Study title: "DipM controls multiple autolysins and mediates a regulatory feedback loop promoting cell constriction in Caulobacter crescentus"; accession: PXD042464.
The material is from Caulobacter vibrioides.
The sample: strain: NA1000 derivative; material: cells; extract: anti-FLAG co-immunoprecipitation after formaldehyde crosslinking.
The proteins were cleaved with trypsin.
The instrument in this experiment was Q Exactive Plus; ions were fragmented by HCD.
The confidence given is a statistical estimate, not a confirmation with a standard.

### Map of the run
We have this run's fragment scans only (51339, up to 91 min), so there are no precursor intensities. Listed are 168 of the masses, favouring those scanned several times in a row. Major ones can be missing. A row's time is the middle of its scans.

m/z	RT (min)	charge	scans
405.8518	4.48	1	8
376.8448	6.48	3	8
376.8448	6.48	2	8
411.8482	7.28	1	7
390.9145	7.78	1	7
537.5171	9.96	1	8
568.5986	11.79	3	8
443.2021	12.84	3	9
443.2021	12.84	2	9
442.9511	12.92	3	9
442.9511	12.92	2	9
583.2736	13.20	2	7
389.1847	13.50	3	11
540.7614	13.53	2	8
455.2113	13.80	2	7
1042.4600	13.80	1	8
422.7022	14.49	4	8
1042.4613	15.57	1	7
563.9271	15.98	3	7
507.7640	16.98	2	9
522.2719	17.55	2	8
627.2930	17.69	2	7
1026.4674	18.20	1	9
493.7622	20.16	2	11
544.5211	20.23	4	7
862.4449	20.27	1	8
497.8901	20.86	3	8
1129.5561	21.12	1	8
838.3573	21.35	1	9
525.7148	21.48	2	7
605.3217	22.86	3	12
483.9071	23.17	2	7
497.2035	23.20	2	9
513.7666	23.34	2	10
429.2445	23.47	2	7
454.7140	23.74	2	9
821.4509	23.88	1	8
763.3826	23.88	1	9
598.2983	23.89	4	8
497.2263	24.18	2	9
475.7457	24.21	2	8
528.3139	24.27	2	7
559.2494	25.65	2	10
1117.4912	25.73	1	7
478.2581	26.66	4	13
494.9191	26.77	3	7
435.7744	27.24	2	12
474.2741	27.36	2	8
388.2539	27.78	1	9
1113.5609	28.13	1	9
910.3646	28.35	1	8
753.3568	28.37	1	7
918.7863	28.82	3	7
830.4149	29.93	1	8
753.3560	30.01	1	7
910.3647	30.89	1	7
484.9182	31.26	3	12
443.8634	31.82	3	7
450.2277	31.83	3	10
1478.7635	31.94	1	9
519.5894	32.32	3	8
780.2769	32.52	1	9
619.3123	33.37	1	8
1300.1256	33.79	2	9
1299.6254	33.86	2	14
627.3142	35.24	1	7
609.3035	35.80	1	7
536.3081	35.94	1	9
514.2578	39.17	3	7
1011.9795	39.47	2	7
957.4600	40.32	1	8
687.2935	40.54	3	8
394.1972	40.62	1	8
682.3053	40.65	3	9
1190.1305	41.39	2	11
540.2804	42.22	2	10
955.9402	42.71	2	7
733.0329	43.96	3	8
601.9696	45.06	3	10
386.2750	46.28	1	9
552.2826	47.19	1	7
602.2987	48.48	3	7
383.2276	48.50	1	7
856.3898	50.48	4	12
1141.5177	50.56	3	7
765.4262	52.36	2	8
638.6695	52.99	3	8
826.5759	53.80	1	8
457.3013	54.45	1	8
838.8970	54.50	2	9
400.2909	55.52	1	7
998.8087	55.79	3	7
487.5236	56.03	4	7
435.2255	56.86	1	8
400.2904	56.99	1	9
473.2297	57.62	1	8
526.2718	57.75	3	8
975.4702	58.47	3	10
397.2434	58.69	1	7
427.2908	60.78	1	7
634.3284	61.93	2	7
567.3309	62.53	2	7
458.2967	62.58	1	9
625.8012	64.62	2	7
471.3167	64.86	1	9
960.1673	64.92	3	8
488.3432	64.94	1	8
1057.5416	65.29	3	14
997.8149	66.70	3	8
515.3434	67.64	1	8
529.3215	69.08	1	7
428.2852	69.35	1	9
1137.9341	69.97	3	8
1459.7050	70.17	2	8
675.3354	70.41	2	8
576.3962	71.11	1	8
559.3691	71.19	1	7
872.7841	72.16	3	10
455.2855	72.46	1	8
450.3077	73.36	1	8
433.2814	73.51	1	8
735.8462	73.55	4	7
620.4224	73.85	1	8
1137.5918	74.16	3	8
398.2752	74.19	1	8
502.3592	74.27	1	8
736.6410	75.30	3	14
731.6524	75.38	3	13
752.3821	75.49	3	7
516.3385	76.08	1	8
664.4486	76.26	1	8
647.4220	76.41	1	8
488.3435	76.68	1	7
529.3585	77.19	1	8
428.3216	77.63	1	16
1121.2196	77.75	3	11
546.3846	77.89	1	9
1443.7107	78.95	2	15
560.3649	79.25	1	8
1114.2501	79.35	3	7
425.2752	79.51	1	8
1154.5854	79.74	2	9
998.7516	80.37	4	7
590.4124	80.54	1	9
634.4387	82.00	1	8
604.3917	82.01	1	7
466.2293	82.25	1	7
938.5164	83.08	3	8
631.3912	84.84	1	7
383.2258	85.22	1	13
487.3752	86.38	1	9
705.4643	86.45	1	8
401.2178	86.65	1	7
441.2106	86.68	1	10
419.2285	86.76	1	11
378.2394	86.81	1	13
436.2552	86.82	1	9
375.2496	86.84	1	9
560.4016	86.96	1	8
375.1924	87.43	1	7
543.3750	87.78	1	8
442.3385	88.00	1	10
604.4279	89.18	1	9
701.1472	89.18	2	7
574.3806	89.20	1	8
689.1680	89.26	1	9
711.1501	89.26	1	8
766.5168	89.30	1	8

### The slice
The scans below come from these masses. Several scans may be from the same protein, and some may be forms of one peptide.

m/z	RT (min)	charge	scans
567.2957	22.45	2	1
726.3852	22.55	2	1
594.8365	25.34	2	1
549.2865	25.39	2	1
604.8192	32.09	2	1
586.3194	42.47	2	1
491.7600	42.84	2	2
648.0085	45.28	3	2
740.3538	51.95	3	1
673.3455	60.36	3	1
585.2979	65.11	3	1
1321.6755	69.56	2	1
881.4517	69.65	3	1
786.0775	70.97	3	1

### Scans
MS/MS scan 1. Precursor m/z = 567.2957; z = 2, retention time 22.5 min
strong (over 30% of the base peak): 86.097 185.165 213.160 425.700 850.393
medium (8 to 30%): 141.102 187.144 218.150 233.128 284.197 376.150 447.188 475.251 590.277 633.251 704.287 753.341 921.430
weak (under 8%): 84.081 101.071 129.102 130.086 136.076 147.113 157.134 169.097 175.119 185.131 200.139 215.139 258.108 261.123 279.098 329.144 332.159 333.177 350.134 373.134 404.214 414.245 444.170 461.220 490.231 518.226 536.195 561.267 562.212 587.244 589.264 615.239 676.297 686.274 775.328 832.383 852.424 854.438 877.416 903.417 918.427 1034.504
Top hit: VIAPYDAADAK
Posterior probability: 0.99
From: Pyruvate dehydrogenase E1 component subunit beta (CCNA_01800, A0A0H3C950)
Peak labels: y(1) at 147.113; y(2) at 218.150; y(3) at 333.177; y(4) at 404.214; y(5) at 475.251; y(6) at 590.277; y(7) at 753.341; y(8) at 850.393; y(8)++ at 425.700; y(9) at 921.430; y(9)++ at 461.220; b(2) at 213.160; b(3) at 284.197; y(1)-H2O at 129.102; y(1)-NH3 at 130.086; y(2)-H2O at 200.139; y(8)-H2O at 832.383; y(9)-H2O at 903.417; a(2) at 185.165; int. AP-CO at 141.102; int. AP at 169.097; int. PY-CO at 233.128; int. DAA at 258.108; int. PY at 261.123; int. YD at 279.098; int. AADA at 329.144; int. APY at 332.159; int. YDA at 350.134; int. DAAD at 373.134; int. PYD at 376.150; int. APYD at 447.188; int. PYDAA at 518.226; int. PYDAAD at 633.251; immonium K-NH3 at 84.081; immonium L/I at 86.097; immonium Y at 136.076

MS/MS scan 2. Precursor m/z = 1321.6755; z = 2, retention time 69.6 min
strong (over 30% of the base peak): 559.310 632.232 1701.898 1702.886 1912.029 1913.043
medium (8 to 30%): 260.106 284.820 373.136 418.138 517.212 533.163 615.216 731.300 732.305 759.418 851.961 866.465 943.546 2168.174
Top hit: VC(cam)QEDVPLPYAANLEALSLPSVEK
Posterior probability: 0.90
From: Pyruvate dehydrogenase E1 component subunit beta (CCNA_01800, A0A0H3C950)
Peak labels: y(5) at 559.310; y(7) at 759.418; y(9) at 943.546; y(16) at 1701.898; y(18) at 1912.029; b(2) at 260.106; b(4) at 517.212; b(5) at 632.232; b(6) at 731.300; b(5)-NH3 at 615.216; int. QED at 373.136; int. C(cam)QE at 418.138; int. C(cam)QED at 533.163

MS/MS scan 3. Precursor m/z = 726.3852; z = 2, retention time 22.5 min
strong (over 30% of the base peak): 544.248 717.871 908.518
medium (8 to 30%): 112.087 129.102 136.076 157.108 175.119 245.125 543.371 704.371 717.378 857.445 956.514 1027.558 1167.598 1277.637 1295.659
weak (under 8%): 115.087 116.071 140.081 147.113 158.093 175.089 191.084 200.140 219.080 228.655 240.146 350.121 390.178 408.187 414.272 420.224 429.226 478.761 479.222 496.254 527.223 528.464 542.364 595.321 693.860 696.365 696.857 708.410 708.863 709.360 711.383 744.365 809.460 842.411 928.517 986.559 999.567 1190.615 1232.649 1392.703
Top hit: RQGSDVTLVAYSR
Posterior probability: 0.99
From: Pyruvate dehydrogenase E1 component subunit beta (CCNA_01800, A0A0H3C950)
Peak labels: y(1) at 175.119; y(4) at 496.254; y(5) at 595.321; y(6) at 708.410; y(7) at 809.460; y(8) at 908.518; y(11) at 1167.598; y(12) at 1295.659; b(4) at 429.226; b(5) at 544.248; b(7) at 744.365; b(8) at 857.445; b(9) at 956.514; b(9)++ at 478.761; b(10) at 1027.558; b(11) at 1190.615; b(12) at 1277.637; y(1)-H2O at 157.108; y(1)-NH3 at 158.093; y(2)-NH3 at 245.125; y(3)-NH3 at 408.187; y(4)-NH3 at 479.222; b(5)-NH3 at 527.223; b(8)-H2O++ at 420.224; a(9) at 928.517; prec-H2O++ at 717.378; prec-NH3++ at 717.871; immonium R-NH3 at 112.087; immonium Y at 136.076

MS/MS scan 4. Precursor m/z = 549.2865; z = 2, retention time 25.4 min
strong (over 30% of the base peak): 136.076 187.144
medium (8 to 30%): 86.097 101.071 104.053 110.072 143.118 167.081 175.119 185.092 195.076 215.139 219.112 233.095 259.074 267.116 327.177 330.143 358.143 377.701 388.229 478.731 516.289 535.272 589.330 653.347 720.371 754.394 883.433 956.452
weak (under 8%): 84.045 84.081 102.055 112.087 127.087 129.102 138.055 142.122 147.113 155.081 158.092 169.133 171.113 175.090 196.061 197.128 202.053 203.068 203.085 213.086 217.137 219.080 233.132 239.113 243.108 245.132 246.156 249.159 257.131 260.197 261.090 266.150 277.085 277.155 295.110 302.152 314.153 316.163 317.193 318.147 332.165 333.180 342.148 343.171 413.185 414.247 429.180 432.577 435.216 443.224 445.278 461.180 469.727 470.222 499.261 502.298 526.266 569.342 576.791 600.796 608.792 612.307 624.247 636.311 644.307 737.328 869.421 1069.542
Top hit: TLYMSGGQIK
Posterior probability: 0.99
From: Pyruvate dehydrogenase E1 component subunit beta (CCNA_01800, A0A0H3C950)
Peak labels: y(1) at 147.113; y(2) at 260.197; y(4) at 445.278; y(5) at 502.298; y(6) at 589.330; y(7) at 720.371; y(8) at 883.433; b(2) at 215.139; y(1)-H2O at 129.102; b(2)-H2O at 197.128; a(2) at 187.144; int. GGQ at 243.108; int. SGGQ at 330.143; immonium Q-NH3 at 84.045; immonium K-NH3 at 84.081; immonium L/I at 86.097; immonium Q at 101.071; immonium M at 104.053; immonium Y at 136.076
Probable co-eluting peptide: EM(ox)VAMLSDTHQAAAR (3+), giving y(1) at 175.119; y(2) at 246.156; b(2) at 277.085; y(3) at 317.193; y(4) at 388.229; y(5) at 516.289; y(6) at 653.347; y(7) at 754.394; y(8) at 869.421; y(9) at 956.452; y(10) at 1069.542

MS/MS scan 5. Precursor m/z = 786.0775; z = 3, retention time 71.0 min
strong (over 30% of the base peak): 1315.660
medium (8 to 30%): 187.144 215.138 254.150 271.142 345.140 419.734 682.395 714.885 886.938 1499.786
Top hit: LTGVNVSDAAIFDELEHAVVTR
Posterior probability: 0.90
From: SalR-family ligand-binding transcriptional regulator (CCNA_01829, A0A0H3C973)
Peak labels: y(6) at 682.395; y(11) at 1315.660; y(12)++ at 714.885; y(13) at 1499.786; y(16)++ at 886.938; b(2) at 215.138; b(3)-H2O at 254.150; a(2) at 187.144; int. SDAA at 345.140

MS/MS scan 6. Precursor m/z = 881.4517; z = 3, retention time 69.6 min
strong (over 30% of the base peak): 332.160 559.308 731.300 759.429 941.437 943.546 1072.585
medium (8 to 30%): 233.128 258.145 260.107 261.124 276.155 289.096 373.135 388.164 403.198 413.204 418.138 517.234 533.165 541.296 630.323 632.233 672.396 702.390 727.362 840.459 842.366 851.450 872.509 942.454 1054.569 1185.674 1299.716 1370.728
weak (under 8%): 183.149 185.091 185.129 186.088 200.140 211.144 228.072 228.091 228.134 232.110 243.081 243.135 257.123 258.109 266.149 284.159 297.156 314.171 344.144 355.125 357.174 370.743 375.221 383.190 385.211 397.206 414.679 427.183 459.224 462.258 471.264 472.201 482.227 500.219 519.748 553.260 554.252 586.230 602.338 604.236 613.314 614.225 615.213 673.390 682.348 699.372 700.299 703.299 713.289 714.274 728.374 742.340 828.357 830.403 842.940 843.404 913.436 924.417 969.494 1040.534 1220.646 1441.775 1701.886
Same neutral mass as scan 2, at another charge and at about the same time. Recurring here: scan 2's b(2), b(5), b(6), y(5), y(7), y(9) and y(16).
Top hit: VC(cam)QEDVPLPYAANLEALSLPSVEK
Posterior probability: 0.99
From: Pyruvate dehydrogenase E1 component subunit beta (CCNA_01800, A0A0H3C950)
Peak labels: y(2) at 276.155; y(3) at 375.221; y(4) at 462.258; y(5) at 559.308; y(6) at 672.396; y(7) at 759.429; y(8) at 872.509; y(9) at 943.546; y(10) at 1072.585; y(11) at 1185.674; y(12) at 1299.716; y(14) at 1441.775; y(16) at 1701.886; y(16)++ at 851.450; b(2) at 260.107; b(3) at 388.164; b(5) at 632.233; b(6) at 731.300; b(7) at 828.357; b(8) at 941.437; y(2)-H2O at 258.145; y(5)-H2O at 541.296; y(10)-H2O at 1054.569; y(16)-NH3++ at 842.940; b(5)-H2O at 614.225; b(5)-NH3 at 615.213; b(6)-H2O at 713.289; b(6)-NH3 at 714.274; b(8)-NH3 at 924.417; a(2) at 232.110; a(5) at 604.236; int. PL-CO at 183.149; int. PS at 185.091; int. AL at 185.129; int. AN at 186.088; int. NL-CO at 200.140; int. PL at 211.144; int. NL at 228.134; int. PY-CO at 233.128; int. LE at 243.135; int. AAN at 257.123; int. QE at 258.109; int. PY at 261.124; int. PSV-H2O at 266.149; int. PSV at 284.159; int. C(cam)Q at 289.096; int. LEA at 314.171; int. PYA at 332.160; int. EDV at 344.144; int. QED-H2O at 355.125; int. NLE at 357.174; int. QED at 373.135; int. PYAA at 403.198; int. PSVE at 413.204; int. C(cam)QE at 418.138; int. QEDV at 472.201; int. C(cam)QED at 533.165; int. PYAANL at 630.323

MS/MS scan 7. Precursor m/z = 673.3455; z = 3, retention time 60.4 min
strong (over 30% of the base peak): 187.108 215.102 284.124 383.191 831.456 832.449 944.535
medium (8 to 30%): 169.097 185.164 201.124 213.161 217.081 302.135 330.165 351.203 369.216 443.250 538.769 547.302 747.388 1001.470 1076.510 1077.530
Top hit: TDILMPALSPTMEEGTLAK
Posterior probability: 0.90
From: Pyruvate dehydrogenase E1 component subunit beta (CCNA_01800, A0A0H3C950)
Peak labels: y(7) at 747.388; y(10)++ at 538.769; b(2) at 217.081; b(3) at 330.165; b(4) at 443.250; y(2)-NH3 at 201.124

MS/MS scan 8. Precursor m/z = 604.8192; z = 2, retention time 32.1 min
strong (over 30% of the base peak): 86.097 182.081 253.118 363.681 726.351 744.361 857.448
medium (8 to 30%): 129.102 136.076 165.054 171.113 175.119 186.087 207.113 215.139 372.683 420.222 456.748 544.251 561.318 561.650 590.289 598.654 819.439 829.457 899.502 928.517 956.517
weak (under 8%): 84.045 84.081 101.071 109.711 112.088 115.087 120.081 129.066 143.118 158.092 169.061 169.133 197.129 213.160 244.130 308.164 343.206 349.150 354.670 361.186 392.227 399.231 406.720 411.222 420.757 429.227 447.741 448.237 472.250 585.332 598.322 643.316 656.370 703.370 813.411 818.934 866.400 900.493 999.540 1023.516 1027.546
Compared with scan 3, the neutral mass is about 243.13 Da lighter. The peaks in common include that scan's b(4), b(5), b(7), b(8), b(9) and b(10). Shifted by that mass: that scan's y(4) to 253.118 (y(2) here).
Top hit: RQGSDVTLVAY
Posterior probability: 0.99
From: Pyruvate dehydrogenase E1 component subunit beta (CCNA_01800, A0A0H3C950)
Peak labels: y(1) at 182.081; y(2) at 253.118; b(4) at 429.227; b(5) at 544.251; b(6) at 643.316; b(7) at 744.361; b(7)++ at 372.683; b(8) at 857.448; b(9) at 956.517; b(10) at 1027.546; b(7)-H2O at 726.351; b(7)-H2O++ at 363.681; b(8)-H2O++ at 420.222; a(8) at 829.457; a(9) at 928.517; int. VA-CO at 143.118; int. QG-CO at 158.092; int. VA at 171.113; int. QG at 186.087; int. TL-H2O at 197.129; int. LV at 213.160; int. TL at 215.139; immonium Q-NH3 at 84.045; immonium L/I at 86.097; immonium Q at 101.071; immonium R-NH3 at 112.088; immonium Y at 136.076

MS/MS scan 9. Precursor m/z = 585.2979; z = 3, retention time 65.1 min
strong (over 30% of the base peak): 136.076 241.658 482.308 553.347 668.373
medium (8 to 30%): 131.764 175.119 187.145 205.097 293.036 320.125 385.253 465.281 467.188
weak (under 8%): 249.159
Top hit: ITEFGFDYLDAPPLR
Posterior probability: 0.90
From: Pyruvate dehydrogenase E1 component subunit beta (CCNA_01800, A0A0H3C950)
Peak labels: y(1) at 175.119; y(3) at 385.253; y(4) at 482.308; y(4)++ at 241.658; y(5) at 553.347; y(6) at 668.373; y(4)-NH3 at 465.281; a(2) at 187.145; int. FG at 205.097; int. GFD at 320.125; immonium Y at 136.076

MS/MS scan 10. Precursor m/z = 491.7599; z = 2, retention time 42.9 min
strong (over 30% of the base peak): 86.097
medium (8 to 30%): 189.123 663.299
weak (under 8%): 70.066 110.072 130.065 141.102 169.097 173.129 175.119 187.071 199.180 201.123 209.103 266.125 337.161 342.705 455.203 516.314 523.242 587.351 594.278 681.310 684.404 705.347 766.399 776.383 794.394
Top hit: AHQWASLLG
Posterior probability: 0.99
From: Uncharacterized protein (CCNA_00375, A0A0H3C6P2)
Peak labels: y(2) at 189.123; b(2) at 209.103; b(3) at 337.161; b(4) at 523.242; b(5) at 594.278; b(6) at 681.310; b(7) at 794.394; b(6)-H2O at 663.299; b(7)-H2O at 776.383; a(7) at 766.399; int. SL-CO at 173.129; int. SL at 201.123; int. HQ at 266.125; immonium L/I at 86.097; immonium H at 110.072

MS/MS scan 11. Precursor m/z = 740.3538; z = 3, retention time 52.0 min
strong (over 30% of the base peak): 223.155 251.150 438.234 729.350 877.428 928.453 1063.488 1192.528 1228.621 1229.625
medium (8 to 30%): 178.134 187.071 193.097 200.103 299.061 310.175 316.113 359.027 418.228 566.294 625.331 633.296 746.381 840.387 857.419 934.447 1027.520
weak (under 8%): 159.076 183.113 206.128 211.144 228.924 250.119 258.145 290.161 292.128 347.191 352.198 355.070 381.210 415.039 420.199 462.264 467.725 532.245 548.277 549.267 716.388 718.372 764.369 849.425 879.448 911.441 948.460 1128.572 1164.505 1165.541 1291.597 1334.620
Top hit: DDRVFLMGEEVAQYQGAYK
Posterior probability: 0.99
From: Pyruvate dehydrogenase E1 component subunit beta (CCNA_01800, A0A0H3C950)
Peak labels: y(2) at 310.175; y(3) at 381.210; y(4) at 438.234; y(5) at 566.294; y(6) at 729.350; y(7) at 857.419; y(8) at 928.453; y(9) at 1027.520; b(5) at 633.296; b(6) at 746.381; b(7) at 877.428; b(8) at 934.447; b(8)++ at 467.725; b(9) at 1063.488; b(9)++ at 532.245; b(10) at 1192.528; b(11) at 1291.597; y(5)-NH3 at 549.267; y(7)-NH3 at 840.387; y(8)-NH3 at 911.441; a(7) at 849.425; int. GE-CO at 159.076; int. GE at 187.071; int. AQ at 200.103; int. QY at 292.128; int. GEE at 316.113
Probable co-eluting peptide: HITTFYGQLAAEK (2+), giving b(2) at 251.150; y(3) at 347.191; b(3) at 352.198; y(4) at 418.228; y(7) at 716.388; b(8) at 948.460; y(11) at 1228.621

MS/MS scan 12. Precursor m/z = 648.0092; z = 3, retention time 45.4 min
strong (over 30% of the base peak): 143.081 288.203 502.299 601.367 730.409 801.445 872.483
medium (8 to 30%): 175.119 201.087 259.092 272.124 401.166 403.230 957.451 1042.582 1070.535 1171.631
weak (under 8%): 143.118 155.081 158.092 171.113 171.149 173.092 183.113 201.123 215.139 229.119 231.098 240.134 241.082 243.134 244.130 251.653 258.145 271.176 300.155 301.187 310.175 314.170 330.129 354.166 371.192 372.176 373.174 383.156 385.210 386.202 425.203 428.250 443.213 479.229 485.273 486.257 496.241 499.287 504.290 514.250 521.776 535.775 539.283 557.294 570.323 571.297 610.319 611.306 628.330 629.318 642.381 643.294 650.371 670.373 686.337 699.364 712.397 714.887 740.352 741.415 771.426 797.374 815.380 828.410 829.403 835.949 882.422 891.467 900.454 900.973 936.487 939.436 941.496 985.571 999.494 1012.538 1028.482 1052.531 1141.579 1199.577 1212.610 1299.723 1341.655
Top hit: AAEELEKEGIAAEVVDLR
Posterior probability: 0.99
From: Pyruvate dehydrogenase E1 component subunit beta (CCNA_01800, A0A0H3C950)
Peak labels: y(1) at 175.119; y(2) at 288.203; y(3) at 403.230; y(4) at 502.299; y(4)++ at 251.653; y(5) at 601.367; y(5)++ at 301.187; y(6) at 730.409; y(7) at 801.445; y(8) at 872.483; y(9) at 985.571; y(10) at 1042.582; y(11) at 1171.631; y(12) at 1299.723; y(12)++ at 650.371; y(13)++ at 714.887; y(14)++ at 771.426; y(15)++ at 835.949; b(2) at 143.081; b(3) at 272.124; b(4) at 401.166; b(5) at 514.250; b(6) at 643.294; b(9) at 957.451; b(9)++ at 479.229; b(10) at 1070.535; b(10)++ at 535.775; b(11) at 1141.579; b(12) at 1212.610; b(13) at 1341.655; y(1)-NH3 at 158.092; y(2)-NH3 at 271.176; y(4)-NH3 at 485.273; y(6)-H2O at 712.397; y(16)-H2O++ at 891.467; b(4)-H2O at 383.156; b(5)-H2O at 496.241; b(8)-H2O at 882.422; b(9)-H2O at 939.436; b(10)-H2O at 1052.531; a(3) at 244.130; a(4) at 373.174; a(5) at 486.257; int. GI-CO at 143.118; int. GI at 171.113; int. AE-CO at 173.092; int. AE at 201.087; int. EV-CO at 201.123; int. EL-CO at 215.139; int. EV at 229.119; int. EE-CO at 231.098; int. EK-H2O at 240.134; int. EE-H2O at 241.082; int. EL at 243.134; int. EK at 258.145; int. EE at 259.092; int. EGI at 300.155; int. VVD at 314.170; int. AEE at 330.129; int. EEL-H2O at 354.166; int. EGIA at 371.192; int. EEL at 372.176; int. IAAE at 385.210; int. KEGI at 428.250; int. AEEL at 443.213

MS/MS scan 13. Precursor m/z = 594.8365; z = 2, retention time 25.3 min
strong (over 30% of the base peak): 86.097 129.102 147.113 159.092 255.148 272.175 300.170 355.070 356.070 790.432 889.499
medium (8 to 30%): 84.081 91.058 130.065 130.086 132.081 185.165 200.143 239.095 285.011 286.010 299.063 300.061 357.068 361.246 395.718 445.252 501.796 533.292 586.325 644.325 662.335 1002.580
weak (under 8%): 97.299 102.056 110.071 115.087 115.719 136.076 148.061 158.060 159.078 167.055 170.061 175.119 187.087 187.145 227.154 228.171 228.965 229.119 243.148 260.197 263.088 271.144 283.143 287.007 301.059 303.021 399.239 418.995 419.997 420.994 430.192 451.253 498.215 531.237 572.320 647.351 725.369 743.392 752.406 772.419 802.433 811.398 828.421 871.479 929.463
Top hit: WLVKEGDTIK
Posterior probability: 0.99
From: Pyruvate dehydrogenase E1 component subunit beta (CCNA_01800, A0A0H3C950)
Peak labels: y(1) at 147.113; y(2) at 260.197; y(3) at 361.246; y(5) at 533.292; y(6) at 662.335; y(7) at 790.432; y(7)++ at 395.718; y(8) at 889.499; y(8)++ at 445.252; y(9) at 1002.580; y(9)++ at 501.796; b(2) at 300.170; b(3) at 399.239; b(7) at 828.421; b(8) at 929.463; y(1)-H2O at 129.102; y(1)-NH3 at 130.086; y(6)-H2O at 644.325; y(7)-H2O at 772.419; y(8)-H2O at 871.479; b(7)-NH3 at 811.398; a(2) at 272.175; prec-NH3++ at 586.325; int. VK at 228.171; int. KEGD at 430.192; immonium K-NH3 at 84.081; immonium L/I at 86.097; immonium E at 102.056; immonium W at 159.092

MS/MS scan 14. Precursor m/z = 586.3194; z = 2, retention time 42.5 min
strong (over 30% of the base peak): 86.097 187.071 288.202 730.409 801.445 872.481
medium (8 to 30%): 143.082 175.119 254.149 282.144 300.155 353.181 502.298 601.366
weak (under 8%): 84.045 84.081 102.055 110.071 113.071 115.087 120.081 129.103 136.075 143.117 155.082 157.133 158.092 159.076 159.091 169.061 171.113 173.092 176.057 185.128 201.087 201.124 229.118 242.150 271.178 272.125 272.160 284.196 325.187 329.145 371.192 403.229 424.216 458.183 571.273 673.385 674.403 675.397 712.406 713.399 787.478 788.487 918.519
Against scan 12, the neutral mass is about 770.38 Da lighter. Shared peaks include that scan's y(1), y(2), y(3), y(4), y(5), y(6), y(7) and y(8). Shifted by that mass: that scan's b(9) to 187.071 (b(2) here), b(10) to 300.155 (b(3) here), b(11) to 371.192 (b(4) here), b(13) to 571.273 (b(6) here).
Top hit: EGIAAEVVDLR
Posterior probability: 0.99
From: Pyruvate dehydrogenase E1 component subunit beta (CCNA_01800, A0A0H3C950)
Peak labels: y(1) at 175.119; y(2) at 288.202; y(3) at 403.229; y(4) at 502.298; y(5) at 601.366; y(6) at 730.409; y(7) at 801.445; y(8) at 872.481; b(2) at 187.071; b(3) at 300.155; b(4) at 371.192; b(6) at 571.273; y(1)-NH3 at 158.092; y(2)-NH3 at 271.178; b(2)-H2O at 169.061; b(3)-H2O at 282.144; b(4)-H2O at 353.181; b(5)-H2O at 424.216; a(1) at 102.055; a(2) at 159.076; a(3) at 272.160; int. AA-CO at 115.087; int. AA at 143.082; int. GI-CO at 143.117; int. IA-CO at 157.133; int. GI at 171.113; int. AE-CO at 173.092; int. IA at 185.128; int. AE at 201.087; int. EV-CO at 201.124; int. EV at 229.118; int. GIA at 242.150; int. AAE at 272.125; immonium E-H2O at 84.045; immonium L/I at 86.097

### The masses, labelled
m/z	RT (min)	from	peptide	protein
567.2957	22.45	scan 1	VIAPYDAADAK	Pyruvate dehydrogenase E1 component subunit beta (A0A0H3C950)
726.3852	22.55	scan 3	RQGSDVTLVAYSR	Pyruvate dehydrogenase E1 component subunit beta (A0A0H3C950)
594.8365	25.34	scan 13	WLVKEGDTIK	Pyruvate dehydrogenase E1 component subunit beta (A0A0H3C950)
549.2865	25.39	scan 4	TLYMSGGQIK	Pyruvate dehydrogenase E1 component subunit beta (A0A0H3C950)
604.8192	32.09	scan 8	RQGSDVTLVAY	Pyruvate dehydrogenase E1 component subunit beta (A0A0H3C950)
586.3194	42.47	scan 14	EGIAAEVVDLR	Pyruvate dehydrogenase E1 component subunit beta (A0A0H3C950)
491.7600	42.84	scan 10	AHQWASLLG	Uncharacterized protein (A0A0H3C6P2)
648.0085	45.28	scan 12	AAEELEKEGIAAEVVDLR	Pyruvate dehydrogenase E1 component subunit beta (A0A0H3C950)
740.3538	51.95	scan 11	DDRVFLMGEEVAQYQGAYK	Pyruvate dehydrogenase E1 component subunit beta (A0A0H3C950)
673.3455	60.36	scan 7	TDILMPALSPTMEEGTLAK	Pyruvate dehydrogenase E1 component subunit beta (A0A0H3C950)
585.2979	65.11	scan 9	ITEFGFDYLDAPPLR	Pyruvate dehydrogenase E1 component subunit beta (A0A0H3C950)
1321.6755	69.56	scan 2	VC(cam)QEDVPLPYAANLEALSLPSVEK	Pyruvate dehydrogenase E1 component subunit beta (A0A0H3C950)
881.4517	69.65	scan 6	VC(cam)QEDVPLPYAANLEALSLPSVEK	Pyruvate dehydrogenase E1 component subunit beta (A0A0H3C950)
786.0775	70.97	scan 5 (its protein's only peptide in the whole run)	LTGVNVSDAAIFDELEHAVVTR	SalR-family ligand-binding transcriptional regulator (A0A0H3C973) (rests on one peptide)

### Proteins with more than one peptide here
- Scans 1, 2, 3, 4, 6, 7, 8, 9, 11, 12, 13 and 14: 11 peptides of Pyruvate dehydrogenase E1 component subunit beta (CCNA_01800, A0A0H3C950). These scans cover residues 2-30, 145-163, 225-234, 269-279, 324-336, 344-361 and 401-439 of its 450 residues.